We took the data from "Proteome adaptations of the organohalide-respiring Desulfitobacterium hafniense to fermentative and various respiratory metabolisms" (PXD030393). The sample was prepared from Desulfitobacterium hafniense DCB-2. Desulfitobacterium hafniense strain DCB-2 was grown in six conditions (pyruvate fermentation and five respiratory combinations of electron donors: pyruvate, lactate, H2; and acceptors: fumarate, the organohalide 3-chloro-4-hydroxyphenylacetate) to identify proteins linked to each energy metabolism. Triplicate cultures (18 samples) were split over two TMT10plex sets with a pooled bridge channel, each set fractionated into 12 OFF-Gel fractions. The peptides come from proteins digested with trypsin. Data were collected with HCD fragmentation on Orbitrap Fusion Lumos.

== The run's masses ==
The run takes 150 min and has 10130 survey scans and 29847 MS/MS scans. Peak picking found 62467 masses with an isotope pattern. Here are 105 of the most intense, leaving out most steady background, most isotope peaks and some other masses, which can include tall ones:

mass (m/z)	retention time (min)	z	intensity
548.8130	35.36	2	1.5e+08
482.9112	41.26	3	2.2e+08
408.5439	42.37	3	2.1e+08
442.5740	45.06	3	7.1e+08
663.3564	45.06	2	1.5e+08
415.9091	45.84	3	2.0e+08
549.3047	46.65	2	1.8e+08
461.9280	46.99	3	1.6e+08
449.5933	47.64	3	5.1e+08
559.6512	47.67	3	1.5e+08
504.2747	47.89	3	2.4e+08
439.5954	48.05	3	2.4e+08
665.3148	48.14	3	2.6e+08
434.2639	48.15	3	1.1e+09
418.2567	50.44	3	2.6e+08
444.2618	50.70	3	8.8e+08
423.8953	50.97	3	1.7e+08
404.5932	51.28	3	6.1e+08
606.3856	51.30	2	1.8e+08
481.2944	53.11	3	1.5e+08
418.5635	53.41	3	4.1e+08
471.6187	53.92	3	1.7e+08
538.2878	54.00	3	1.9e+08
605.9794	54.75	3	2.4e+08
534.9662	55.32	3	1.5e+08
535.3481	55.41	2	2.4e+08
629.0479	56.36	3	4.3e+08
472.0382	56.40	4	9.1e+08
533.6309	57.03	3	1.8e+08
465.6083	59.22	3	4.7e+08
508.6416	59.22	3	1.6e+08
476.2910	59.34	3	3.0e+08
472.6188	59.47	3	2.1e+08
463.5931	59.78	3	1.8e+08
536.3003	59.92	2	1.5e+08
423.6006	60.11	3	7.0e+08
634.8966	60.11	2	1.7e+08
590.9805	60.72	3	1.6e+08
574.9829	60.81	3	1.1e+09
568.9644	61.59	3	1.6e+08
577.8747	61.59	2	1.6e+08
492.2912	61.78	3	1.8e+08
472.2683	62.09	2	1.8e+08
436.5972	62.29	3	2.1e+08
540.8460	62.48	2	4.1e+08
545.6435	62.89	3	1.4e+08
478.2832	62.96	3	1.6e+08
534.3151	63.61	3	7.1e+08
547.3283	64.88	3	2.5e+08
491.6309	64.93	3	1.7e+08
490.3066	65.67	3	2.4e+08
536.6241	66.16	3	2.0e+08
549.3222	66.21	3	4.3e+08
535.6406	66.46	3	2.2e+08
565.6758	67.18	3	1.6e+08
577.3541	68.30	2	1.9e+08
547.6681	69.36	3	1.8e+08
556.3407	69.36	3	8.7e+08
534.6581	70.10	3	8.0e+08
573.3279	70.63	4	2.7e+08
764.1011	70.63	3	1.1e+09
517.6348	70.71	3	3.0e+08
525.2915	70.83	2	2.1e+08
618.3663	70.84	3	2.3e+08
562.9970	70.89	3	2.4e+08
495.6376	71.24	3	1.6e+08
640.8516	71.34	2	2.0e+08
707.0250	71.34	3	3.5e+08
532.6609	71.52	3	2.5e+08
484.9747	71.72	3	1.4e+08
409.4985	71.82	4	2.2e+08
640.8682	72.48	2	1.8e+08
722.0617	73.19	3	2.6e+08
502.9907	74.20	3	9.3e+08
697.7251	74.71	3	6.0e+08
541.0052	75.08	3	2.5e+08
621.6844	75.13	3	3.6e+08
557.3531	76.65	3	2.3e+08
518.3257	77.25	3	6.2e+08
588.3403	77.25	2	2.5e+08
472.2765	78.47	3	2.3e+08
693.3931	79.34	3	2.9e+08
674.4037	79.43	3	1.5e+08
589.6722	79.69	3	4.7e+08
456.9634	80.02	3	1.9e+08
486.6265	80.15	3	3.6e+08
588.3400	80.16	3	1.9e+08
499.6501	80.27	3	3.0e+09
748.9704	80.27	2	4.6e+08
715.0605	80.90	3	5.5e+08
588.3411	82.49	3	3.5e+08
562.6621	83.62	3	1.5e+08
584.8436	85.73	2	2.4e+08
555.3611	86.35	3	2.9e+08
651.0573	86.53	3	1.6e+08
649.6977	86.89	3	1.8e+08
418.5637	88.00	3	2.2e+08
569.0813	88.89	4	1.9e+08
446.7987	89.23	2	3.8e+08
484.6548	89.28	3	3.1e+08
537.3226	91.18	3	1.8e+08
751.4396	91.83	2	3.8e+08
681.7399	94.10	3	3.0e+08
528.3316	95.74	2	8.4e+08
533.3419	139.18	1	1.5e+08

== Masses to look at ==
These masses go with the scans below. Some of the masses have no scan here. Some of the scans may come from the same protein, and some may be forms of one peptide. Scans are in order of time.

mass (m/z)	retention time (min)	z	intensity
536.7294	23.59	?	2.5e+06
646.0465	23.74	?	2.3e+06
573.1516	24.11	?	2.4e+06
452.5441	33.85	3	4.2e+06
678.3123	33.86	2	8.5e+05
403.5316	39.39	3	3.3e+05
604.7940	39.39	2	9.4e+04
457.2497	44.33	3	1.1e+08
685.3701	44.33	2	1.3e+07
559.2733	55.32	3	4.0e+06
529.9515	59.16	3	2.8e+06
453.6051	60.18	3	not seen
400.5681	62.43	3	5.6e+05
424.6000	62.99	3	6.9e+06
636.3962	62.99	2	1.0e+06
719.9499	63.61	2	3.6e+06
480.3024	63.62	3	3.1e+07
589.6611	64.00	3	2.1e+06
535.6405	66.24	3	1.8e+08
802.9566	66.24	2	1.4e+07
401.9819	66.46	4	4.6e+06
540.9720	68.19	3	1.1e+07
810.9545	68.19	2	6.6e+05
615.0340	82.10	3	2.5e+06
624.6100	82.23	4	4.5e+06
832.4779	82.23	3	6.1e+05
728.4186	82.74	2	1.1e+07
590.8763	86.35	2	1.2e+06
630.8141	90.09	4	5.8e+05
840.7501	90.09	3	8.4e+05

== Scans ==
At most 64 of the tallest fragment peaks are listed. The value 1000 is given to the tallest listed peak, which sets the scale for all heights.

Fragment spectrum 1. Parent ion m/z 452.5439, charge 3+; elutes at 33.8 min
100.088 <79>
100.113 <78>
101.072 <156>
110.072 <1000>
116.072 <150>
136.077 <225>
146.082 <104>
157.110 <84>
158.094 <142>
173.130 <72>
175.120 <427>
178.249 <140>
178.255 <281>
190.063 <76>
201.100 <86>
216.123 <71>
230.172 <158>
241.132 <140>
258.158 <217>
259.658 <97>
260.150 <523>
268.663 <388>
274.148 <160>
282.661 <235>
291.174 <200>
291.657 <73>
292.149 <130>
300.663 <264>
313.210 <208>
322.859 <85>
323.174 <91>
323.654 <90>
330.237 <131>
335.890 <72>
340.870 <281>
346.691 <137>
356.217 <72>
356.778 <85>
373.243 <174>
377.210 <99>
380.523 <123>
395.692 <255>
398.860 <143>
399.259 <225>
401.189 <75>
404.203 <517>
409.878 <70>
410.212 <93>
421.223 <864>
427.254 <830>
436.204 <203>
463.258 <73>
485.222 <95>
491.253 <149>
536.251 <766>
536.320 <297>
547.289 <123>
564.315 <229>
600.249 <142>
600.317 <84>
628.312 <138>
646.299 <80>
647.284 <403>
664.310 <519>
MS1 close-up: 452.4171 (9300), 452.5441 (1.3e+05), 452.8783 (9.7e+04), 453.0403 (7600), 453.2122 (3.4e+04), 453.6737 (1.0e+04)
Sequences that fit:
* [+229.1629]-M[+15.9949]NHQDYM[+15.9949]R	almost certain, 99%
Source protein: tRNA-specific adenosine deaminase (tadA, B8FXX4)
Ions assigned: y1 (175.120), y3 (485.222), y4 (600.249), b1 (377.210), b2 (491.253), b3 (628.312), b5^2 (436.204), y1-H2O (157.110), y1-NH3 (158.094), y2-CH4SO (258.158), y3-CH4SO (421.223), y4-CH4SO (536.251), y5-CH4SO (664.310), b2-CH4SO (427.254), b3-CH4SO (564.315), a2 (463.258), a3 (600.317), immonium Q (101.072), immonium H (110.072), immonium Y (136.077), intact tag (230.172)

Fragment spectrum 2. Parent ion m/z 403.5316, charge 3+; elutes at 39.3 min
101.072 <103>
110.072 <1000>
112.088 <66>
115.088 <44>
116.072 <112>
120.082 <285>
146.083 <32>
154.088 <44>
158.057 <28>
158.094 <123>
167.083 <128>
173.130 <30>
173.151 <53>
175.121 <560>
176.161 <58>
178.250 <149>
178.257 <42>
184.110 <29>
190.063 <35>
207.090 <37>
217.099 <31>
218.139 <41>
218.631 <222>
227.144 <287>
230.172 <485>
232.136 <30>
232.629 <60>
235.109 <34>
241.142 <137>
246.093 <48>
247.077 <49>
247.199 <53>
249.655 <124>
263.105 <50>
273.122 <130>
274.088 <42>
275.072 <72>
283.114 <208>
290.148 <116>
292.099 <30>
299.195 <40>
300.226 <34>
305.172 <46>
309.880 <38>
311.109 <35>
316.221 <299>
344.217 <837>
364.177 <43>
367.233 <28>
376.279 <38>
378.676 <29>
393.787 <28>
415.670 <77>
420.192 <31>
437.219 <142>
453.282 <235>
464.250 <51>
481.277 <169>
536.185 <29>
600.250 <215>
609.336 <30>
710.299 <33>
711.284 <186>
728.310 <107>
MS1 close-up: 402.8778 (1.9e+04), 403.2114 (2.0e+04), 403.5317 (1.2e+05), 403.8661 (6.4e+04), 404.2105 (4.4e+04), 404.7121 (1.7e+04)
Against scan 1, the neutral mass is about 147.04 Da lighter. Shared peaks include that scan's y1 and y4. Shifted by that mass: that scan's b2 to 344.217 (b1 here), b3 to 481.277 (b2 here).
Sequences that fit:
* [+229.1629]-NHQDYM[+15.9949]R	highly likely, 90%
Source protein: tRNA-specific adenosine deaminase (tadA, B8FXX4)
Ions assigned: y1 (175.121), y4 (600.250), y5 (728.310), b1 (344.217), b2 (481.277), b2^2 (241.142), b3 (609.336), b3^2 (305.172), y1-NH3 (158.094), y5-H2O (710.299), y5-NH3 (711.284), b2-NH3 (464.250), b2-H2O^2 (232.136), b2-NH3^2 (232.629), a1 (316.221), a2 (453.282), internal YM[+15.9949]-CO (283.114), internal YM[+15.9949] (311.109), immonium Q (101.072), immonium H (110.072), immonium R-NH3 (112.088), intact tag (230.172)

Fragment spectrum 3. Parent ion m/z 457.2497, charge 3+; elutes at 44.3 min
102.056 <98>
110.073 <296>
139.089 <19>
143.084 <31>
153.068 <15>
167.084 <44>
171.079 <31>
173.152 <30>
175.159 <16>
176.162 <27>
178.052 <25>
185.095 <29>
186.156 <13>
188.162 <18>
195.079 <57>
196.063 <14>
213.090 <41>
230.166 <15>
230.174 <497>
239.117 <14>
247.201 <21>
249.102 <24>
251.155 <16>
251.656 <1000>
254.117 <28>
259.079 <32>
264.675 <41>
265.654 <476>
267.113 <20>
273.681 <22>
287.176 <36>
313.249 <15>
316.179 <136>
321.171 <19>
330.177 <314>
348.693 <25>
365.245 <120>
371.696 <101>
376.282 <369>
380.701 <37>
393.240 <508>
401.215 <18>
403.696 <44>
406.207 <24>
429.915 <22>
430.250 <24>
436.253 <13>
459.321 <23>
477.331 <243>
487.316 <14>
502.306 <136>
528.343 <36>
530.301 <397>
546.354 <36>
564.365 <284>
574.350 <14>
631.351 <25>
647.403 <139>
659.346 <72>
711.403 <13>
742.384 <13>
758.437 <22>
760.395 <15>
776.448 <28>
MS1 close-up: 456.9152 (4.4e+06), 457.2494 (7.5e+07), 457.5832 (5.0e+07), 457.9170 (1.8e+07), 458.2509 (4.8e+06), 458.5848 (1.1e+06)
Sequences that fit:
* [+229.1629]-YHEM[+15.9949]STK[+229.1629]	almost certain, 99%
Source protein: Glycolate oxidase iron-sulfur subunit (Dhaf_4384, B8FVI7)
Ions assigned: y1 (376.282), y2 (477.331), y3 (564.365), y4 (711.403), b1 (393.240), b2 (530.301), b2^2 (265.654), b3 (659.346), b3^2 (330.177), b4^2 (403.696), y2-H2O (459.321), y2-H2O^2 (230.166), y3-H2O (546.354), y3-H2O^2 (273.681), y4-CH4SO (647.403), y5-CH4SO (776.448), b3-H2O^2 (321.171), b4-CH4SO (742.384), a1 (365.245), a2 (502.306), a3 (631.351), internal HE-CO (239.117), internal HE-H2O (249.102), internal HE (267.113), immonium E (102.056), immonium H (110.073), intact tag (230.174)

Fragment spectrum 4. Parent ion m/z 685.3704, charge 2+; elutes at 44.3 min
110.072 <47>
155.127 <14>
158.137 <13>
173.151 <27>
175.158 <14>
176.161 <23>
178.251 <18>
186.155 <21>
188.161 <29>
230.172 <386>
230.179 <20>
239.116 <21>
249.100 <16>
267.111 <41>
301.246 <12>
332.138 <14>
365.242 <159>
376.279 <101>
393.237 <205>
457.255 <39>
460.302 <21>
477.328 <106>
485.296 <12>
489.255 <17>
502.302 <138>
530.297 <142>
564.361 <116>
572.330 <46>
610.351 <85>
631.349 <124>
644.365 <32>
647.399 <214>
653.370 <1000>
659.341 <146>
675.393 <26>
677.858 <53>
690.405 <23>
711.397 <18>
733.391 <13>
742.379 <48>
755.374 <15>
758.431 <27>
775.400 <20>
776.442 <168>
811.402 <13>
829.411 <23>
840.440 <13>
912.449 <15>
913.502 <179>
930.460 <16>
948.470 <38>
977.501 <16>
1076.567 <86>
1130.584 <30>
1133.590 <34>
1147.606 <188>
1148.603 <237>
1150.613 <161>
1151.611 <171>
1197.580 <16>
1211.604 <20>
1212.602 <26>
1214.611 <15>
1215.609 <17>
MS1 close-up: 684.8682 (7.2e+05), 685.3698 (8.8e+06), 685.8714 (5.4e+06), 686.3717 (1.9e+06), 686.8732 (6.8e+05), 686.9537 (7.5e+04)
The same neutral mass as scan 3, in a different charge state and at about the same time. Recurring here: that scan's b1, b2, b3, y1, y2, y3 and y4.
Sequences that fit:
* [+229.1629]-YHEM[+15.9949]STK[+229.1629]	almost certain, 99%
Source protein: Glycolate oxidase iron-sulfur subunit (Dhaf_4384, B8FVI7)
Ions assigned: y1 (376.279), y2 (477.328), y3 (564.361), y4 (711.397), y5 (840.440), y6 (977.501), y6^2 (489.255), b1 (393.237), b2 (530.297), b3 (659.341), y2-NH3 (460.302), y4-CH4SO (647.399), y5-CH4SO (776.442), y6-CH4SO (913.502), y6-CH4SO^2 (457.255), b4-CH4SO (742.379), b5-CH4SO (829.411), b6-CH4SO (930.460), a1 (365.242), a2 (502.302), a3 (631.349), precursor-CH4SO^2 (653.370), immonium H (110.072), intact tag (230.172)

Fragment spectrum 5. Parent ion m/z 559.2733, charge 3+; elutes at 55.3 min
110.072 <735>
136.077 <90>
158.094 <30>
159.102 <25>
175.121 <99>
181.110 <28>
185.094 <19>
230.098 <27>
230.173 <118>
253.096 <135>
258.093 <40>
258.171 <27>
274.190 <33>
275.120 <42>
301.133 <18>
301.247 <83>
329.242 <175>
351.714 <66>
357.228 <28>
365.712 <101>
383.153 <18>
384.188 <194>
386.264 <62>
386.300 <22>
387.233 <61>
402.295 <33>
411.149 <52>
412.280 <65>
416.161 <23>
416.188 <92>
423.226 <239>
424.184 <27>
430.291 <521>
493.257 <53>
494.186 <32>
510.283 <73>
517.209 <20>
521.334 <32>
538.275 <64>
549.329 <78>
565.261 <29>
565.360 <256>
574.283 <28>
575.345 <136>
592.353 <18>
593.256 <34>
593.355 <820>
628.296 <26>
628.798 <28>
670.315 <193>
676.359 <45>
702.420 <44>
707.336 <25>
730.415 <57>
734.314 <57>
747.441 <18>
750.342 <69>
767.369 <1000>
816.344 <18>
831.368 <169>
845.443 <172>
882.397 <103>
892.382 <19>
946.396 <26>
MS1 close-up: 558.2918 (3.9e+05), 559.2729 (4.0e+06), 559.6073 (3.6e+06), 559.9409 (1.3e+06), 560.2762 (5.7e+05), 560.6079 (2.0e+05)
Sequences that fit:
* [+229.1629]-VTYHDPC[+57.0215]H[+15.9949]M[+15.9949]VR	highly likely, 90%
Source protein: Glycolate oxidase iron-sulfur subunit (Dhaf_4384, B8FVI7)
Ions assigned: y1 (175.121), y2 (274.190), y4 (574.283), y5 (734.314), y6 (831.368), y6^2 (416.188), y7 (946.396), b1 (329.242), b2 (430.291), b3 (593.355), b4 (730.415), b4^2 (365.712), b5 (845.443), b5^2 (423.226), b8^2 (628.296), y1-NH3 (158.094), y3-CH4SO (357.228), y4-CH4SO (510.283), y5-CH4SO (670.315), y6-CH4SO (767.369), y6-CH4SO^2 (384.188), y7-CH4SO (882.397), b2-H2O (412.280), b3-H2O (575.345), a1 (301.247), a2 (402.295), a3 (565.360), a4 (702.420), internal PC[+57.0215]-CO (230.098), internal HD (253.096), internal PC[+57.0215] (258.093), internal YH (301.133), internal PC[+57.0215]H[+15.9949] (411.149), internal YHD (416.161), internal TYHD (517.209), immonium H (110.072), immonium Y (136.077), intact tag (230.173), b8^2 isotope (628.798)

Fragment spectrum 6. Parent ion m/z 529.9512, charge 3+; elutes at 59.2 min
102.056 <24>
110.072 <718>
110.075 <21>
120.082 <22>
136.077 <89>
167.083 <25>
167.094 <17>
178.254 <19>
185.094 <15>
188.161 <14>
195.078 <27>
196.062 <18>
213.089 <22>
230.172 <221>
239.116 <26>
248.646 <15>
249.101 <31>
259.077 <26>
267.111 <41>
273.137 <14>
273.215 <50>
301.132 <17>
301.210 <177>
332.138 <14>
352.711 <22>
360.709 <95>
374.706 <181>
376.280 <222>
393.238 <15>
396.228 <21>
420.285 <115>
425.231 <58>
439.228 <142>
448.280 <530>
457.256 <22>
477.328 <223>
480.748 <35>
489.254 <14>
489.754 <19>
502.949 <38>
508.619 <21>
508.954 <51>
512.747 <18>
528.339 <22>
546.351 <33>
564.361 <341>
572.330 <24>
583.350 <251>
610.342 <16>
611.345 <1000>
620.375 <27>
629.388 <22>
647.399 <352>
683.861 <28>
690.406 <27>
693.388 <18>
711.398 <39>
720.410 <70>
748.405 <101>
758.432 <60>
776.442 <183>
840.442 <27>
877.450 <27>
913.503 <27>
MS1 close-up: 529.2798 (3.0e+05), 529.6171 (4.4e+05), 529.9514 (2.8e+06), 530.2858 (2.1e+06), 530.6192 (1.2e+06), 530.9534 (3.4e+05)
Compared with scan 3, the neutral mass is about 218.10 Da heavier. Shared peaks include scan 3's y1, y2, y3 and y4. Shifted by that mass, divided by the ion's charge: that scan's b1 to 611.345 (b3 here), b2 to 748.405 (b4 here), b2^2 to 374.706 (b4^2 here), b3 to 877.450 (b5 here), b3^2 to 439.228 (b5^2 here).
Sequences that fit:
* [+229.1629]-AFYHEM[+15.9949]STK[+229.1629]	almost certain, 99%
Source protein: Glycolate oxidase iron-sulfur subunit (Dhaf_4384, B8FVI7)
Ions assigned: y1 (376.280), y2 (477.328), y3 (564.361), y4 (711.398), y5 (840.442), y6^2 (489.254), b1 (301.210), b2 (448.280), b3 (611.345), b4 (748.405), b4^2 (374.706), b5 (877.450), b5^2 (439.228), b6^2 (512.747), y3-H2O (546.351), y4-CH4SO (647.399), y4-H2O (693.388), y5-CH4SO (776.442), y6-CH4SO (913.503), y6-CH4SO^2 (457.256), a1 (273.215), a2 (420.285), a3 (583.350), a4 (720.410), precursor-CH4SO^3 (508.619), internal HE-CO (239.116), internal HE-H2O (249.101), internal HE (267.111), internal YH-CO (273.137), internal YH (301.132), immonium E (102.056), immonium H (110.072), immonium F (120.082), immonium Y (136.077), intact tag (230.172)

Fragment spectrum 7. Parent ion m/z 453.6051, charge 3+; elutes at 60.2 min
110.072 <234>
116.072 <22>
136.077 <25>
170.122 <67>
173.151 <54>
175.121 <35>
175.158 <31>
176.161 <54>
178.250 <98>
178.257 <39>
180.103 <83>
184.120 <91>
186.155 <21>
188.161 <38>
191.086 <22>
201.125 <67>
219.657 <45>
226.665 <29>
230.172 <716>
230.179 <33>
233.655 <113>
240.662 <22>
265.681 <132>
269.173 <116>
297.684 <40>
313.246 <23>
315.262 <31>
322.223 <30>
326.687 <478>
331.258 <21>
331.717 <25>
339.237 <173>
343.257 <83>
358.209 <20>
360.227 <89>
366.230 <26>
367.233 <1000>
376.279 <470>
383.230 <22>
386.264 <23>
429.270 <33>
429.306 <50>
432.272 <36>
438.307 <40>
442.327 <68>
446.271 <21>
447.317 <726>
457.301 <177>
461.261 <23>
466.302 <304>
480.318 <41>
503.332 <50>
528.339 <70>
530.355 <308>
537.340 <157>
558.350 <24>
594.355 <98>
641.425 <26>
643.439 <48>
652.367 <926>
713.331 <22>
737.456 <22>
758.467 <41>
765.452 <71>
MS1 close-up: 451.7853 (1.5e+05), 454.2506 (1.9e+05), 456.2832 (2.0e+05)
Sequences that fit:
* [+229.1629]-HVADLM[+15.9949]AK[+229.1629]	almost certain, 99%
Source protein: Glycolate oxidase iron-sulfur subunit (Dhaf_4384, B8FVI7)
Ions assigned: y1 (376.279), y2 (447.317), y3 (594.355), y3^2 (297.684), b1 (367.233), b1^2 (184.120), b2 (466.302), b2^2 (233.655), b3 (537.340), b3^2 (269.173), b4 (652.367), b4^2 (326.687), b5 (765.452), b5^2 (383.230), y2-H2O (429.306), y3-CH4SO (530.355), y3-CH4SO^2 (265.681), y4-CH4SO (643.439), y5-CH4SO (758.467), a1 (339.237), a2 (438.307), a5 (737.456), precursor-CH4SO^3 (432.272), immonium H (110.072), intact tag (230.172)

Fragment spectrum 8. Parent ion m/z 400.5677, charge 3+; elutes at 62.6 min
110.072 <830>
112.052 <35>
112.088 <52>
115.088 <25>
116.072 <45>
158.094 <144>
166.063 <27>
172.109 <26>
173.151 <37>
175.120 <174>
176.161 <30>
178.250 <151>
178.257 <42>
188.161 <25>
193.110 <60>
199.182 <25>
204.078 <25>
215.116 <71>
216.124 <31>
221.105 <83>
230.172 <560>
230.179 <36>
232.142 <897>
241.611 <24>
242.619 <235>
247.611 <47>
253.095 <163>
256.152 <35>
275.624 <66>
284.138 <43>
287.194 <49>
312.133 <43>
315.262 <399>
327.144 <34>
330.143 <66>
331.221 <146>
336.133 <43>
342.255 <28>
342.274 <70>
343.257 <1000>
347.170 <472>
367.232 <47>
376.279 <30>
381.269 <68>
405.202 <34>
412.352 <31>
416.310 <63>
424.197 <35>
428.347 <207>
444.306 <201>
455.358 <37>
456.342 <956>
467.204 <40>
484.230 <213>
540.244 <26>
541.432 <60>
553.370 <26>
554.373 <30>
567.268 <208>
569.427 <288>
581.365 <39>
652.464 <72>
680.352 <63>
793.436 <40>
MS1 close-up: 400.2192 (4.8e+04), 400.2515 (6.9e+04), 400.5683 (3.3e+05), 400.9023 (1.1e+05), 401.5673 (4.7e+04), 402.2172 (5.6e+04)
Sequences that fit:
* [+229.1629]-IILM[+15.9949]HDGR	almost certain, 99%
Source protein: ABC transporter related (Dhaf_0504, B8FU22)
Ions assigned: y1 (175.120), y2 (232.142), y3 (347.170), y4 (484.230), y4^2 (242.619), b1 (343.257), b2 (456.342), b3 (569.427), y1-NH3 (158.094), y2-NH3 (215.116), y3-NH3 (330.143), y4-NH3 (467.204), y5-CH4SO (567.268), y6-CH4SO (680.352), y7-CH4SO (793.436), b4-CH4SO (652.464), a1 (315.262), a2 (428.347), a3 (541.432), internal HD (253.095), immonium H (110.072), immonium R-NH3 (112.088), intact tag (230.172)

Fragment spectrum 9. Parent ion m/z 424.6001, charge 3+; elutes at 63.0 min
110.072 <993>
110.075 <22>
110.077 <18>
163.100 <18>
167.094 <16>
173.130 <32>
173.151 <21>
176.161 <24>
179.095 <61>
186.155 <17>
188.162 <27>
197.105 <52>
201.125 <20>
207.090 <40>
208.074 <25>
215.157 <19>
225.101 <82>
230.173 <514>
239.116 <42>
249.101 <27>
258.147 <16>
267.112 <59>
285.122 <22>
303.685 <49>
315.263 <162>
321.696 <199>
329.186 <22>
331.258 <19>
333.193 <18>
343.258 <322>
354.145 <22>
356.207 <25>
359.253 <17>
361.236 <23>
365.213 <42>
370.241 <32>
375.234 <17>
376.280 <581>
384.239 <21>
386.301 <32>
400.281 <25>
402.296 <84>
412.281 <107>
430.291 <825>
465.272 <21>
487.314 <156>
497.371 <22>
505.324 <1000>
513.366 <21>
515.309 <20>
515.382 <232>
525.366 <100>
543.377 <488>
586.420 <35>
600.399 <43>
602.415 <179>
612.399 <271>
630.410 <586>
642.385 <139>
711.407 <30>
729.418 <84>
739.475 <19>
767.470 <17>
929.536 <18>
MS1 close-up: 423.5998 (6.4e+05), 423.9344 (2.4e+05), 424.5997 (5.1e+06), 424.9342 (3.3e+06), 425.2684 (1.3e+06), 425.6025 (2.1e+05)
Sequences that fit:
* [+229.1629]-ISLSHEK[+229.1629]	almost certain, 99%
Source protein: Holo-[acyl-carrier-protein] synthase (acpS, B8G278)
Ions assigned: y1 (376.280), y2 (505.324), y3 (642.385), y3^2 (321.696), y4 (729.418), y4^2 (365.213), y6 (929.536), y6^2 (465.272), b1 (343.258), b2 (430.291), b3 (543.377), b4 (630.410), b5 (767.470), b5^2 (384.239), y1-NH3 (359.253), y2-H2O (487.314), y4-H2O (711.407), y4-H2O^2 (356.207), b2-H2O (412.281), b3-H2O (525.366), b4-H2O (612.399), b5-H2O^2 (375.234), a1 (315.263), a2 (402.296), a3 (515.382), a4 (602.415), a5 (739.475), internal SL-CO (173.130), internal SH-CO (197.105), internal SL (201.125), internal SH-H2O (207.090), internal SH (225.101), internal HE-CO (239.116), internal HE-H2O (249.101), internal HE (267.112), internal SHE (354.145), immonium H (110.072), intact tag (230.173)

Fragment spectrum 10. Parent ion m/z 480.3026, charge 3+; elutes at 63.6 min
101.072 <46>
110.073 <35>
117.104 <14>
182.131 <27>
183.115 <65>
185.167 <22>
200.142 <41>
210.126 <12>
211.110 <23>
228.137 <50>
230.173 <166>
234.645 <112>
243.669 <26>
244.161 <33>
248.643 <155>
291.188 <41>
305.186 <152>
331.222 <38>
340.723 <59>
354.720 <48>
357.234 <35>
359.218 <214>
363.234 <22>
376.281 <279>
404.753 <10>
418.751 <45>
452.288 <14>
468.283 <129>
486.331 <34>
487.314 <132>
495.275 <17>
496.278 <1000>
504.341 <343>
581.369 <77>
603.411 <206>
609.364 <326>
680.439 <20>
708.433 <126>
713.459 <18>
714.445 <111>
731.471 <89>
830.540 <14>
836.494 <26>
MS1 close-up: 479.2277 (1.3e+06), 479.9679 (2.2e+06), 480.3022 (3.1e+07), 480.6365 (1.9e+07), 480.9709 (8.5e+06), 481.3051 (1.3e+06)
Sequences that fit:
* [+229.1629]-EHLVQVQK[+229.1629]	almost certain, 99%
Source protein: Efflux transporter, RND family, MFP subunit (Dhaf_3233, B8G1J9)
Ions assigned: y1 (376.281), y2 (504.341), y3 (603.411), y4 (731.471), y5 (830.540), b1 (359.218), b2 (496.278), b2^2 (248.643), b3 (609.364), b3^2 (305.186), b4 (708.433), b4^2 (354.720), b5 (836.494), b5^2 (418.751), b6^2 (468.283), y2-H2O (486.331), y2-NH3 (487.314), y2-NH3^2 (244.161), y4-H2O (713.459), y4-NH3 (714.445), a1 (331.222), a3 (581.369), a4 (680.439), internal VQ-CO (200.142), internal VQ (228.137), immonium Q (101.072), immonium H (110.073), intact tag (230.173)

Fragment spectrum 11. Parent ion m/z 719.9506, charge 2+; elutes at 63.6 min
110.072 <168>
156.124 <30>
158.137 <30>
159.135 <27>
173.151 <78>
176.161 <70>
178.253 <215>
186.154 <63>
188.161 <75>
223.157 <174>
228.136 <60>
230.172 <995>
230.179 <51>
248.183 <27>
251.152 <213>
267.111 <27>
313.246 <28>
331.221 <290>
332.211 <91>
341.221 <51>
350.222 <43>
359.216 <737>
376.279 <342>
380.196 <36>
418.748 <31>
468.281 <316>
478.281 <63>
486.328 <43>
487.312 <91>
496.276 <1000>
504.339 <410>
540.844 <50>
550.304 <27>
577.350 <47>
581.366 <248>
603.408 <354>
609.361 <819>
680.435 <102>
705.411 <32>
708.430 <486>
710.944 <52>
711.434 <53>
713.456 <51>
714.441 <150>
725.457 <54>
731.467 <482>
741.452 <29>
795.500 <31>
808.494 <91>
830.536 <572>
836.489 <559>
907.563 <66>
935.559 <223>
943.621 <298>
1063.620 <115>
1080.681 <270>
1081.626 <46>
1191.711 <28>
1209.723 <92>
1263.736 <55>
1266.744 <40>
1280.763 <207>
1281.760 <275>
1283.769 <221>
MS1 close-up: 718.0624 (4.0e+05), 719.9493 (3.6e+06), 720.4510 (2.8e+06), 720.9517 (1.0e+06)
Same neutral mass as scan 10, at another charge and at about the same time. Shared peaks include scan 10's b5, b5^2, b6^2, y1, y2, y3, y4 and y5.
Sequences that fit:
* [+229.1629]-EHLVQVQK[+229.1629]	almost certain, 99%
Source protein: Efflux transporter, RND family, MFP subunit (Dhaf_3233, B8G1J9)
Ions assigned: y1 (376.279), y2 (504.339), y3 (603.408), y4 (731.467), y5 (830.536), y6 (943.621), y7 (1080.681), y7^2 (540.844), b1 (359.216), b2 (496.276), b3 (609.361), b4 (708.430), b5 (836.489), b5^2 (418.748), b6 (935.559), b6^2 (468.281), b7 (1063.620), y2-H2O (486.328), y2-NH3 (487.312), y4-H2O (713.456), y4-NH3 (714.441), a1 (331.221), a3 (581.366), a4 (680.435), a5 (808.494), a6 (907.563), precursor-H2O^2 (710.944), precursor-NH3^2 (711.434), internal HL-CO (223.157), internal VQ (228.136), internal HL (251.152), internal LVQ (341.221), internal HLV (350.222), internal HLVQ (478.281), immonium H (110.072), intact tag (230.172)

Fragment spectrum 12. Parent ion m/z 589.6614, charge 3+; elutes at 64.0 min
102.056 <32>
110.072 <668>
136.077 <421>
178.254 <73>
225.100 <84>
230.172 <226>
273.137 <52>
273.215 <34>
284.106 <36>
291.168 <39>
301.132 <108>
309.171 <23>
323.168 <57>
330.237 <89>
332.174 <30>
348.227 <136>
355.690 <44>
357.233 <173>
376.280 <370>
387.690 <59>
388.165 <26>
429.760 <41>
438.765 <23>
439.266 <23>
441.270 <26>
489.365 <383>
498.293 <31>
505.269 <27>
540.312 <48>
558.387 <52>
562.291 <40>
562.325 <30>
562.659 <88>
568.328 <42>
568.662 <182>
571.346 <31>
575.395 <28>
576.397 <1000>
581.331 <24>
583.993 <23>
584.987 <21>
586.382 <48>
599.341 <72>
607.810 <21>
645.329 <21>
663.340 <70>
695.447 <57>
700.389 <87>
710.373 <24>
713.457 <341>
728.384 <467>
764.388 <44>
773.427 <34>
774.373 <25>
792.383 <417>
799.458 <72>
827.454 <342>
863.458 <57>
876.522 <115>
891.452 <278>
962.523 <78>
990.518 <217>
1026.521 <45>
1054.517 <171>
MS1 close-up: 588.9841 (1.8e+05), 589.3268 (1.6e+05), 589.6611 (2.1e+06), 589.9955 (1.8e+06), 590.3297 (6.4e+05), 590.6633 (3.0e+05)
Sequences that fit:
* [+229.1629]-QM[+15.9949]GTEVYHSLK[+229.1629]	almost certain, 99%
Source protein: Enolase 2 (eno2, Q24MW5)
Ions assigned: y1 (376.280), y2 (489.365), y3 (576.397), y4 (713.457), y4^2 (357.233), y5 (876.522), y5^2 (438.765), b2 (505.269), b3 (562.291), b4 (663.340), b5 (792.383), b6 (891.452), b7 (1054.517), y3-H2O (558.387), y4-H2O (695.447), y4-H2O^2 (348.227), y5-H2O^2 (429.760), b2-CH4SO (441.270), b3-CH4SO (498.293), b4-CH4SO (599.341), b4-H2O (645.329), b5-CH4SO (728.384), b5-H2O (774.373), b6-CH4SO (827.454), b7-CH4SO (990.518), a1 (330.237), a5 (764.388), a6 (863.458), a7 (1026.521), precursor-CH4SO^3 (568.328), internal HS (225.100), internal YH-CO (273.137), internal YH (301.132), internal YHS (388.165), immonium E (102.056), immonium H (110.072), immonium Y (136.077), intact tag (230.172), y5^2 isotope (439.266)

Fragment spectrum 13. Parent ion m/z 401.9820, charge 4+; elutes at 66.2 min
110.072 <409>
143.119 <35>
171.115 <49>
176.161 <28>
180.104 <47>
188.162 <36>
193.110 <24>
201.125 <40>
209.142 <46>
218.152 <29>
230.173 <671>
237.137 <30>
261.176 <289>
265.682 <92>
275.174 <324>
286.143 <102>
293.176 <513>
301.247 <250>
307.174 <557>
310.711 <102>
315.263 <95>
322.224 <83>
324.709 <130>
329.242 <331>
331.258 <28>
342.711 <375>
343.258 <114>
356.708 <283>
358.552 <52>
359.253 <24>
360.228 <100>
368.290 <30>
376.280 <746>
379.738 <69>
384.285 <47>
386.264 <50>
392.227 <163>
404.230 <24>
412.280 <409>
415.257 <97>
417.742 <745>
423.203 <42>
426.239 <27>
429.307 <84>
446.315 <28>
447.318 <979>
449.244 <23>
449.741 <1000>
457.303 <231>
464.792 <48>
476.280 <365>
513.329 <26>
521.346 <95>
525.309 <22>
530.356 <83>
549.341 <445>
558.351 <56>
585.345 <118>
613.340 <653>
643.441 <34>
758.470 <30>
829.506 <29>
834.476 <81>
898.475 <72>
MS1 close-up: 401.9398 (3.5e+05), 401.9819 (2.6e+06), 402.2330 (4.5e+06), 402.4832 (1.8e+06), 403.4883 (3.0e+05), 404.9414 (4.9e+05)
Relative to scan 7, this peptide measures about 246.11 Da heavier. Shared peaks include scan 7's y1 and y2. Moved by the same mass, divided by the ion's charge: that scan's b1 to 613.340 (b3 here), b1^2 to 307.174 (b3^2 here), b2^2 to 356.708 (b4^2 here), b3^2 to 392.227 (b5^2 here), b4 to 898.475 (b6 here).
Sequences that fit:
* [+229.1629]-VM[+15.9949]HVADLM[+15.9949]AK[+229.1629]	almost certain, 99%
Source protein: Glycolate oxidase iron-sulfur subunit (Dhaf_4384, B8FVI7)
Ions assigned: y1 (376.280), y2 (447.318), b1 (329.242), b2 (476.280), b3 (613.340), b3^2 (307.174), b4^2 (356.708), b5^2 (392.227), b6 (898.475), b6^2 (449.741), y1-NH3 (359.253), y2-H2O (429.307), y3-CH4SO (530.356), y4-CH4SO (643.441), y5-CH4SO (758.470), y6-CH4SO (829.506), b2-CH4SO (412.280), b3-CH4SO (549.341), b6-CH4SO (834.476), a1 (301.247), a3 (585.345), internal VA-CO (143.119), internal VA (171.115), internal HV-CO (209.142), internal HV (237.137), internal VAD (286.143), internal HVAD (423.203), immonium H (110.072), intact tag (230.173)

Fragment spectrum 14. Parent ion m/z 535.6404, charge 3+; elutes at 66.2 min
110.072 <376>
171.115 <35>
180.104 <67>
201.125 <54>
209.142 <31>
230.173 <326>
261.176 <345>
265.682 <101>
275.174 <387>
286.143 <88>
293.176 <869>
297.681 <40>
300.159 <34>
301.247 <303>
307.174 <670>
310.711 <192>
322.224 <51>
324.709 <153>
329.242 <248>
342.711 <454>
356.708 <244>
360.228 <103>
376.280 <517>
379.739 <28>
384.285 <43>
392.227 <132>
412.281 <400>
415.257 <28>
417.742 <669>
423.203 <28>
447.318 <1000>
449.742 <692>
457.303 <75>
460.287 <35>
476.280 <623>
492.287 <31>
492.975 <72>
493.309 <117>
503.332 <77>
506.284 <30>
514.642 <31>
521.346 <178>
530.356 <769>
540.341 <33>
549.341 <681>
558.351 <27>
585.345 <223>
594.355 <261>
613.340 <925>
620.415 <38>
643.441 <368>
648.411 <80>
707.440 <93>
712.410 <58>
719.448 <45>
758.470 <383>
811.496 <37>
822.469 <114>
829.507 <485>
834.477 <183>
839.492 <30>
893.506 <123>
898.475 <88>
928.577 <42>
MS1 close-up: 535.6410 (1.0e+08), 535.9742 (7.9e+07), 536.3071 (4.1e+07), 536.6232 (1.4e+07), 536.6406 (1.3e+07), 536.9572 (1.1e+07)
Same neutral mass as scan 13, in a different charge state and at about the same time. Recurring here: scan 13's b3, b3^2, b4^2, b5^2, b6, b6^2, y1 and y2.
Sequences that fit:
* [+229.1629]-VM[+15.9949]HVADLM[+15.9949]AK[+229.1629]	almost certain, 99%
Source protein: Glycolate oxidase iron-sulfur subunit (Dhaf_4384, B8FVI7)
Ions assigned: y1 (376.280), y2 (447.318), y3 (594.355), y3^2 (297.681), y4 (707.440), y5 (822.469), y6 (893.506), b1 (329.242), b2 (476.280), b3 (613.340), b3^2 (307.174), b4 (712.410), b4^2 (356.708), b5^2 (392.227), b6 (898.475), b6^2 (449.742), b7^2 (506.284), y3-CH4SO (530.356), y3-CH4SO^2 (265.682), y4-CH4SO (643.441), y5-CH4SO (758.470), y6-CH4SO (829.507), y7-CH4SO (928.577), b2-CH4SO (412.281), b3-CH4SO (549.341), b4-CH4SO (648.411), b5-CH4SO (719.448), b6-CH4SO (834.477), a1 (301.247), a3 (585.345), internal VA (171.115), internal VAD (286.143), internal ADL (300.159), internal HVAD (423.203), immonium H (110.072), intact tag (230.173)

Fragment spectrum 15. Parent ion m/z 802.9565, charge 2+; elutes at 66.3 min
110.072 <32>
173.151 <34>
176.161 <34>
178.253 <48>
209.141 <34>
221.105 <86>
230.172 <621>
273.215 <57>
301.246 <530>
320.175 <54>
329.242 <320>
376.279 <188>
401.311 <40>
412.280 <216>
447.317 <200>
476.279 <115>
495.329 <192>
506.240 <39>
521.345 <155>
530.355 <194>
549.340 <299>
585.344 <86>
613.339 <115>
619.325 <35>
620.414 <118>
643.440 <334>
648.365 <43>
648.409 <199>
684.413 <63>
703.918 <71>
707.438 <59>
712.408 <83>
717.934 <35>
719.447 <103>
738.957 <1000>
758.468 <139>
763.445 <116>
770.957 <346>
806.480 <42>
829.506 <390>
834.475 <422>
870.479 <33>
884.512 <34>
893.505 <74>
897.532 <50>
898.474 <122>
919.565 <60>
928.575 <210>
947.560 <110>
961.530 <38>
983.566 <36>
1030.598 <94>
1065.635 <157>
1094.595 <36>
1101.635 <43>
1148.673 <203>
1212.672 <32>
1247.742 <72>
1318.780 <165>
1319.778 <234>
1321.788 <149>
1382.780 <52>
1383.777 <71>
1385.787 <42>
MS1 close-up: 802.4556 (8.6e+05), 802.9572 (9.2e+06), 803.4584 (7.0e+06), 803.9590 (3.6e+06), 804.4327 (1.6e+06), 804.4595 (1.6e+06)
Same neutral mass as scan 13, in a different charge state and at about the same time. Recurring here: scan 13's b1, b2, b3, b6, y1 and y2.
Sequences that fit:
* [+229.1629]-VM[+15.9949]HVADLM[+15.9949]AK[+229.1629]	almost certain, 99%
Source protein: Glycolate oxidase iron-sulfur subunit (Dhaf_4384, B8FVI7)
Ions assigned: y1 (376.279), y2 (447.317), y4 (707.438), y6 (893.505), b1 (329.242), b2 (476.279), b3 (613.339), b4 (712.408), b6 (898.474), y3-CH4SO (530.355), y4-CH4SO (643.440), y5-CH4SO (758.468), y6-CH4SO (829.506), y7-CH4SO (928.575), y8-CH4SO (1065.635), y9-CH4SO (1212.672), b2-CH4SO (412.280), b3-CH4SO (549.340), b4-CH4SO (648.409), b5-CH4SO (719.447), b6-CH4SO (834.475), b7-CH4SO (947.560), b8-CH4SO (1094.595), a1 (301.246), a3 (585.344), a4 (684.413), a6 (870.479), precursor-CH4SO^2 (770.957), immonium H (110.072), intact tag (230.172)

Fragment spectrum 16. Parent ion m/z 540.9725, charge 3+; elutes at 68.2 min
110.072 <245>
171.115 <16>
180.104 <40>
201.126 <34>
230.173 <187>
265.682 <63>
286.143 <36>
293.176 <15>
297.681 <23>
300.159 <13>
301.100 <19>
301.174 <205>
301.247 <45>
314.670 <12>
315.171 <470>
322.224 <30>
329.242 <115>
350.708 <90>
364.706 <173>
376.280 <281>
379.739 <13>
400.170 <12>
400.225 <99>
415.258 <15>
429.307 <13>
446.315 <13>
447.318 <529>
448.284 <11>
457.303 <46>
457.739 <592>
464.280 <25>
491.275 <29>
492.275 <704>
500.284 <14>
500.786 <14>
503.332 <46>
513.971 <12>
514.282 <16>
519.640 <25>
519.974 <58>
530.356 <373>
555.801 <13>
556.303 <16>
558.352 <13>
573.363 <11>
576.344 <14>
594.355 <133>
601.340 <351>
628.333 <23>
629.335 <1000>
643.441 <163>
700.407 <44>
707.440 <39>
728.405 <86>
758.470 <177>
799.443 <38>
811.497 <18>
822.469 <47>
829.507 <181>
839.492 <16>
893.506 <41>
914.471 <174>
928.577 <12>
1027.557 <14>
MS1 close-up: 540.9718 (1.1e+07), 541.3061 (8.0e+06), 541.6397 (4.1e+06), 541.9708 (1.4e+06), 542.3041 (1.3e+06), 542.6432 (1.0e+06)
Relative to scan 14, this peptide measures about 16.00 Da heavier. Shared peaks include that scan's b1, y1, y2, y3, y3^2, y4, y5 and y6. Moved by the same mass, divided by the ion's charge: scan 14's b2 to 492.275, b3 to 629.335, b3^2 to 315.171, b4 to 728.405, b4^2 to 364.706.
Sequences that fit:
* [+229.1629]-VM[+31.9898]HVADLM[+15.9949]AK[+229.1629]	highly likely, 90%
Source protein: Glycolate oxidase iron-sulfur subunit (Dhaf_4384, B8FVI7)
Ions assigned: y1 (376.280), y2 (447.318), y3 (594.355), y3^2 (297.681), y4 (707.440), y5 (822.469), y6 (893.506), b1 (329.242), b2 (492.275), b3 (629.335), b3^2 (315.171), b4 (728.405), b4^2 (364.706), b5 (799.443), b5^2 (400.225), b6 (914.471), b6^2 (457.739), b7 (1027.557), b7^2 (514.282), y2-H2O (429.307), y3-CH4SO (530.356), y3-H2O (576.344), y3-CH4SO^2 (265.682), y4-CH4SO (643.441), y5-CH4SO (758.470), y6-CH4SO (829.507), y7-CH4SO (928.577), a1 (301.247), a2 (464.280), a3 (601.340), a4 (700.407), precursor-CH4SO^3 (519.640), internal VA (171.115), internal VAD (286.143), internal ADL (300.159), internal M[+31.9898]H (301.100), internal M[+31.9898]HV (400.170), immonium H (110.072), intact tag (230.173)

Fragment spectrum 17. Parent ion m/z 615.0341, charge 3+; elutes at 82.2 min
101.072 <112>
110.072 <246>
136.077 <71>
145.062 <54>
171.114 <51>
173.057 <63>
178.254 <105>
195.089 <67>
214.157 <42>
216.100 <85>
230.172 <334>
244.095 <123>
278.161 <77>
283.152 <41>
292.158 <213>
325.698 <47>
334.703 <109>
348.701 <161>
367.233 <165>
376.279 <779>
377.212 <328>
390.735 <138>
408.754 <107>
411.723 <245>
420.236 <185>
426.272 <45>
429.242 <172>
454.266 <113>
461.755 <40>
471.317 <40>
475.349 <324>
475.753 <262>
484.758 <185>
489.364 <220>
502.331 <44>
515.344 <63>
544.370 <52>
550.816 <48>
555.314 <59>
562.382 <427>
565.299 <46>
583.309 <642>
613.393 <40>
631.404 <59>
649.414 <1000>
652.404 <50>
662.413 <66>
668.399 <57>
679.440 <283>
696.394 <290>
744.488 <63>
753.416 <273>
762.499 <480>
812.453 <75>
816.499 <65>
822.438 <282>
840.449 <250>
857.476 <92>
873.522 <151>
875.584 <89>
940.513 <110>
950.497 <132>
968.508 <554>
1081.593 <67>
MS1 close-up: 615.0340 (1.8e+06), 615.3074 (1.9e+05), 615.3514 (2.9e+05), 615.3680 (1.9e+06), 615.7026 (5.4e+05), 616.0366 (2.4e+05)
Sequences that fit:
* [+229.1629]-HSEIGSQILSSVK[+229.1629]	almost certain, 99%
Source protein: Metal dependent phosphohydrolase (Dhaf_2111, B8FS09)
Ions assigned: y1 (376.279), y2 (475.349), y3 (562.382), y4 (649.414), y5 (762.499), y6 (875.584), y7^2 (502.331), b1 (367.233), b2 (454.266), b3 (583.309), b3^2 (292.158), b4 (696.394), b4^2 (348.701), b5 (753.416), b5^2 (377.212), b6 (840.449), b7 (968.508), b7^2 (484.758), b8 (1081.593), y3-H2O (544.370), y4-H2O (631.404), y5-H2O (744.488), b3-H2O (565.299), b3-H2O^2 (283.152), b6-H2O (822.438), b6-H2O^2 (411.723), b7-H2O (950.497), b7-H2O^2 (475.753), a2 (426.272), a3 (555.314), a4 (668.399), a6 (812.453), a7 (940.513), internal GS (145.062), internal IG (171.114), internal SQ (216.100), immonium Q (101.072), immonium H (110.072), intact tag (230.172)

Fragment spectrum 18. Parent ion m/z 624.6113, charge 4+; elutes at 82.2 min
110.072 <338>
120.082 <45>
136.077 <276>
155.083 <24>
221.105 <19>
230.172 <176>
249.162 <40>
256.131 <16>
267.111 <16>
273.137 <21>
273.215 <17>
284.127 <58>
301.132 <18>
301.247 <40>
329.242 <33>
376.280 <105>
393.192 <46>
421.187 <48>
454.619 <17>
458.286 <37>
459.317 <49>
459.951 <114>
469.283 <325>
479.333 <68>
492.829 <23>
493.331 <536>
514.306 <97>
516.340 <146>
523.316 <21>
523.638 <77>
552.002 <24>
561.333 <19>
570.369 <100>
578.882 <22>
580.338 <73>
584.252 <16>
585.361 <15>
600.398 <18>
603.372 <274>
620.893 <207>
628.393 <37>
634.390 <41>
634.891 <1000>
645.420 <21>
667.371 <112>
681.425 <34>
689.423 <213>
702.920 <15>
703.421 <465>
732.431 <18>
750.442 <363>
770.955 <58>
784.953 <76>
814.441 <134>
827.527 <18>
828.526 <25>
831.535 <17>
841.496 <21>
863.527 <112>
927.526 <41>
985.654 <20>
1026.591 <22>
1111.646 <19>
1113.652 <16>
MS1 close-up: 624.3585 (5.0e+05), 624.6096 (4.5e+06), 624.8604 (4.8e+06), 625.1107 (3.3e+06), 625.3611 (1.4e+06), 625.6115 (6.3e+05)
Sequences that fit:
* [+229.1629]-VEGLK[+229.1629]PGEHYIFSGM[+15.9949]K[+229.1629]	almost certain, 99%
Source protein: Efflux transporter, RND family, MFP subunit (Dhaf_3233, B8G1J9)
Ions assigned: y1 (376.280), y2 (523.316), y3 (580.338), y4 (667.371), y5 (814.441), y6 (927.526), b1 (329.242), b2 (458.286), b4 (628.393), b5 (985.654), b5^2 (493.331), b7^2 (570.369), b8^2 (634.891), b9^2 (703.421), b9^3 (469.283), b10^2 (784.953), b10^3 (523.638), b11^2 (841.496), b11^3 (561.333), y2-CH4SO (459.317), y3-CH4SO (516.340), y4-CH4SO (603.372), y5-CH4SO (750.442), y6-CH4SO (863.527), y7-CH4SO (1026.591), a1 (301.247), a4 (600.398), internal PG (155.083), internal EH (267.111), internal HY-CO (273.137), internal PGE (284.127), internal HY (301.132), internal PGEH (421.187), internal PGEHY (584.252), immonium H (110.072), immonium F (120.082), immonium Y (136.077), intact tag (230.172)

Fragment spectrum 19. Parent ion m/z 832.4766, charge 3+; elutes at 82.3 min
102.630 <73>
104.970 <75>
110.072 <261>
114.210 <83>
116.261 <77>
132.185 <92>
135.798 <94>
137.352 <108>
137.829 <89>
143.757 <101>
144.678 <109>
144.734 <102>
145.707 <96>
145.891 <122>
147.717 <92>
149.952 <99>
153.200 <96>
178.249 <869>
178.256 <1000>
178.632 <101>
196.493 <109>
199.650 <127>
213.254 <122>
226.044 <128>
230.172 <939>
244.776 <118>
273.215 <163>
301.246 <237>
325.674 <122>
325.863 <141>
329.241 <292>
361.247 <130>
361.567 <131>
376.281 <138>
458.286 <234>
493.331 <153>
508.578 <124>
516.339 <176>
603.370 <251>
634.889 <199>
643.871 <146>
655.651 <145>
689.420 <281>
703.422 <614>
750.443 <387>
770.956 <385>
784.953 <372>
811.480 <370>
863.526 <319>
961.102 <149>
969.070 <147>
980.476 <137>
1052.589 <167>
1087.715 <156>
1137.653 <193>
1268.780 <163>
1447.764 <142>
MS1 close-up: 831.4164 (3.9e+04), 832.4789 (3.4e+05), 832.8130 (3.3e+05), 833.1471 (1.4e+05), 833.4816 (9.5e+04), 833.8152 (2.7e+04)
Same neutral mass as scan 18, at another charge and at about the same time. Shared peaks include scan 18's b1, b2, b5^2, b8^2, b9^2, b10^2 and y1.
Sequences that fit:
* [+229.1629]-VEGLK[+229.1629]PGEHYIFSGM[+15.9949]K[+229.1629]	highly likely, 90%
Source protein: Efflux transporter, RND family, MFP subunit (Dhaf_3233, B8G1J9)
Ions assigned: y1 (376.281), b1 (329.241), b2 (458.286), b5^2 (493.331), b8 (1268.780), b8^2 (634.889), b9^2 (703.422), b10^2 (784.953), y3-CH4SO (516.339), y4-CH4SO (603.370), y4-NH3^2 (325.674), y5-CH4SO (750.443), y6-CH4SO (863.526), a1 (301.246), immonium H (110.072), intact tag (230.172)

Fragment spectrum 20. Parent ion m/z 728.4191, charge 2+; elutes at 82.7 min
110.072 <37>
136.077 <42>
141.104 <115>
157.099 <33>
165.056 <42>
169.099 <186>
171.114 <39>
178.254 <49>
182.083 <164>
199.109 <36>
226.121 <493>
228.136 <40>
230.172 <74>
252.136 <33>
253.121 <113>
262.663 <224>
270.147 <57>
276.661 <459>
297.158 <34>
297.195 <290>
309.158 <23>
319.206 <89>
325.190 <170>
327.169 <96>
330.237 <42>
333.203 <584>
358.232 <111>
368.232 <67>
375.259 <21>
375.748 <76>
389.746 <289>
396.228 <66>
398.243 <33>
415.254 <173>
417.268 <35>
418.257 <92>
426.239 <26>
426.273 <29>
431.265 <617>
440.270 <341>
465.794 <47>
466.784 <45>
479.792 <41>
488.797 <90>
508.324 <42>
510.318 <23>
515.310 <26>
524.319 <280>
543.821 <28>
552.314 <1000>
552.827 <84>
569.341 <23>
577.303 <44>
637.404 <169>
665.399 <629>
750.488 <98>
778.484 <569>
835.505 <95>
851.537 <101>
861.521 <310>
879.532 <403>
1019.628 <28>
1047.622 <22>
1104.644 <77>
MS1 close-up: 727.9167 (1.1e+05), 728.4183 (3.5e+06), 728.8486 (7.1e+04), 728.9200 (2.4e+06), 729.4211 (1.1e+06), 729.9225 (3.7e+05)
Sequences that fit:
* [+229.1629]-QGHLLTPAGVAY	almost certain, 99%
Source protein: PhoH-like protein (Dhaf_4280, B8FUL5)
Ions assigned: y1 (182.083), y2 (253.121), y6 (577.303), b1 (358.232), b2 (415.254), b3 (552.314), b4 (665.399), b5 (778.484), b6 (879.532), b6^2 (440.270), b7^2 (488.797), b8 (1047.622), b8^2 (524.319), b9 (1104.644), b9^2 (552.827), b6-H2O (861.521), b6-H2O^2 (431.265), b7-H2O^2 (479.792), b8-H2O^2 (515.310), b9-H2O^2 (543.821), a1 (330.237), a4 (637.404), a5 (750.488), a6 (851.537), a8 (1019.628), internal PA-CO (141.104), internal GV (157.099), internal PA (169.099), internal VA (171.114), internal TP (199.109), internal PAG (226.121), internal AGV (228.136), internal TPA-H2O (252.136), internal TPA (270.147), internal PAGV (325.190), internal TPAG (327.169), internal PAGVA (396.228), immonium H (110.072), immonium Y (136.077), intact tag (230.172)

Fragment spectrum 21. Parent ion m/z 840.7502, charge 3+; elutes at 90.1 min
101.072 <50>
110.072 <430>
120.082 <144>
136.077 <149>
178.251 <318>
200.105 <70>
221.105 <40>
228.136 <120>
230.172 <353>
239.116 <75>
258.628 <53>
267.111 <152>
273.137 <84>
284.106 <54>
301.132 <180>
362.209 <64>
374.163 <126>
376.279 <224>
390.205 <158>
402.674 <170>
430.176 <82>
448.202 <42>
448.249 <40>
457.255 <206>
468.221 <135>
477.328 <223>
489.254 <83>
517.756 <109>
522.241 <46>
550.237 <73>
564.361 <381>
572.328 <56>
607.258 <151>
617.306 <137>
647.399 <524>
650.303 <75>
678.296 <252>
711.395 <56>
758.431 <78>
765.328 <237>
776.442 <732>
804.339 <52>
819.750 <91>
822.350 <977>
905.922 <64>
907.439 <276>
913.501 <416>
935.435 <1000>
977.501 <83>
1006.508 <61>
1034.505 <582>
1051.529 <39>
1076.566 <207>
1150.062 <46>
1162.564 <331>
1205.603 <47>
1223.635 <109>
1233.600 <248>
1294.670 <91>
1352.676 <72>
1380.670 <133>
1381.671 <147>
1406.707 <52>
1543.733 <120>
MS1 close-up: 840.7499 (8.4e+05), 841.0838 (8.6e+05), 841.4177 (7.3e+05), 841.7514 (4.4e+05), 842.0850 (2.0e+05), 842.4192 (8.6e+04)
Against scan 6, the neutral mass is about 932.40 Da heavier. Shared peaks include scan 6's y1, y2, y3, y4 and y6^2. Moved by the same mass: that scan's b1 to 1233.600 (b10 here), b2 to 1380.670 (b11 here), b3 to 1543.733 (b12 here).
Sequences that fit:
* [+229.1629]-C[+57.0215]C[+57.0215]GASGLVQAFYHEM[+15.9949]STK[+229.1629]	almost certain, 99%
Source protein: Glycolate oxidase iron-sulfur subunit (Dhaf_4384, B8FVI7)
Ions assigned: y1 (376.279), y2 (477.328), y3 (564.361), y4 (711.395), y6 (977.501), y6^2 (489.254), b1 (390.205), b2 (550.237), b3 (607.258), b4 (678.296), b5 (765.328), b6 (822.350), b7 (935.435), b8 (1034.505), b9 (1162.564), b10 (1233.600), b11 (1380.670), b12 (1543.733), y4-CH4SO (647.399), y5-CH4SO (776.442), y6-CH4SO (913.501), y6-CH4SO^2 (457.255), y7-CH4SO (1076.566), y8-CH4SO (1223.635), y9-CH4SO (1294.670), b6-H2O (804.339), a1 (362.209), a2 (522.241), a4 (650.303), a7 (907.439), a8 (1006.508), a10 (1205.603), a11 (1352.676), internal QA (200.105), internal VQ (228.136), internal HE-CO (239.116), internal HE (267.111), internal YH-CO (273.137), internal YH (301.132), internal YHE (430.176), internal FYH (448.202), immonium Q (101.072), immonium H (110.072), immonium F (120.082), immonium Y (136.077), intact tag (230.172), b11 isotope (1381.671)

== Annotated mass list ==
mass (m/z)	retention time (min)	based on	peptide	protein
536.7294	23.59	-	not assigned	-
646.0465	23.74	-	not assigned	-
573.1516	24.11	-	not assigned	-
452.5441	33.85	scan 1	[+229.1629]-M[+15.9949]NHQDYM[+15.9949]R	tadA
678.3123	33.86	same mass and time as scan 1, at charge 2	[+229.1629]-M[+15.9949]NHQDYM[+15.9949]R	tadA
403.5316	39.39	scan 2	[+229.1629]-NHQDYM[+15.9949]R	tadA
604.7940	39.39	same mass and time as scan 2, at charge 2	[+229.1629]-NHQDYM[+15.9949]R	tadA
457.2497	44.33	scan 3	[+229.1629]-YHEM[+15.9949]STK[+229.1629]	Glycolate oxidase iron-sulfur subunit (B8FVI7)
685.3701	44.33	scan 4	[+229.1629]-YHEM[+15.9949]STK[+229.1629]	Glycolate oxidase iron-sulfur subunit (B8FVI7)
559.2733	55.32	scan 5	[+229.1629]-VTYHDPC[+57.0215]H[+15.9949]M[+15.9949]VR	Glycolate oxidase iron-sulfur subunit (B8FVI7)
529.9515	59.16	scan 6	[+229.1629]-AFYHEM[+15.9949]STK[+229.1629]	Glycolate oxidase iron-sulfur subunit (B8FVI7)
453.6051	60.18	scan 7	[+229.1629]-HVADLM[+15.9949]AK[+229.1629]	Glycolate oxidase iron-sulfur subunit (B8FVI7)
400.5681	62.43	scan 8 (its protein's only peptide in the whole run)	[+229.1629]-IILM[+15.9949]HDGR	ABC transporter related (B8FU22) (rests on one peptide)
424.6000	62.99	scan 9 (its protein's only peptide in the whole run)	[+229.1629]-ISLSHEK[+229.1629]	acpS (rests on one peptide)
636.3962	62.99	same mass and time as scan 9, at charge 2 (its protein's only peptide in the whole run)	[+229.1629]-ISLSHEK[+229.1629]	acpS (rests on one peptide)
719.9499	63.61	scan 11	[+229.1629]-EHLVQVQK[+229.1629]	Efflux transporter, RND family, MFP subunit (B8G1J9)
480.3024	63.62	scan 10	[+229.1629]-EHLVQVQK[+229.1629]	Efflux transporter, RND family, MFP subunit (B8G1J9)
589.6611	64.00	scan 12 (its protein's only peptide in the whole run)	[+229.1629]-QM[+15.9949]GTEVYHSLK[+229.1629]	eno2 (rests on one peptide)
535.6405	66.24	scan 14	[+229.1629]-VM[+15.9949]HVADLM[+15.9949]AK[+229.1629]	Glycolate oxidase iron-sulfur subunit (B8FVI7)
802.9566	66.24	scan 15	[+229.1629]-VM[+15.9949]HVADLM[+15.9949]AK[+229.1629]	Glycolate oxidase iron-sulfur subunit (B8FVI7)
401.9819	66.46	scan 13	[+229.1629]-VM[+15.9949]HVADLM[+15.9949]AK[+229.1629]	Glycolate oxidase iron-sulfur subunit (B8FVI7)
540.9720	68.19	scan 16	[+229.1629]-VM[+31.9898]HVADLM[+15.9949]AK[+229.1629]	Glycolate oxidase iron-sulfur subunit (B8FVI7)
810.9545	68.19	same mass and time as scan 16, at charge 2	[+229.1629]-VM[+31.9898]HVADLM[+15.9949]AK[+229.1629]	Glycolate oxidase iron-sulfur subunit (B8FVI7)
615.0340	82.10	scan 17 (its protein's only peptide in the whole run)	[+229.1629]-HSEIGSQILSSVK[+229.1629]	Metal dependent phosphohydrolase (B8FS09) (rests on one peptide)
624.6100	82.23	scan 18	[+229.1629]-VEGLK[+229.1629]PGEHYIFSGM[+15.9949]K[+229.1629]	Efflux transporter, RND family, MFP subunit (B8G1J9)
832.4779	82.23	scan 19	[+229.1629]-VEGLK[+229.1629]PGEHYIFSGM[+15.9949]K[+229.1629]	Efflux transporter, RND family, MFP subunit (B8G1J9)
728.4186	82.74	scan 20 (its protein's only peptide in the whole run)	[+229.1629]-QGHLLTPAGVAY	PhoH-like protein (B8FUL5) (rests on one peptide)
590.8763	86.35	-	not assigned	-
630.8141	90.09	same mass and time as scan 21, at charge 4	[+229.1629]-C[+57.0215]C[+57.0215]GASGLVQAFYHEM[+15.9949]STK[+229.1629]	Glycolate oxidase iron-sulfur subunit (B8FVI7)
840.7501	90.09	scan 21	[+229.1629]-C[+57.0215]C[+57.0215]GASGLVQAFYHEM[+15.9949]STK[+229.1629]	Glycolate oxidase iron-sulfur subunit (B8FVI7)

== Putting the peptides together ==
- Scans 1 and 2: 2 peptides of tRNA-specific adenosine deaminase (tadA, B8FXX4). These scans cover residues 1-8 of its 148 residues.
- Scans 3, 4, 5, 6, 7, 13, 14, 15, 16 and 21: 6 peptides of Glycolate oxidase iron-sulfur subunit (Dhaf_4384, B8FVI7). These scans cover residues 304-314, 343-360 and 401-410 of its 414 residues.
- Scans 10, 11, 18 and 19: 2 peptides of Efflux transporter, RND family, MFP subunit (Dhaf_3233, B8G1J9). These scans cover residues 35-42 and 327-342 of its 361 residues.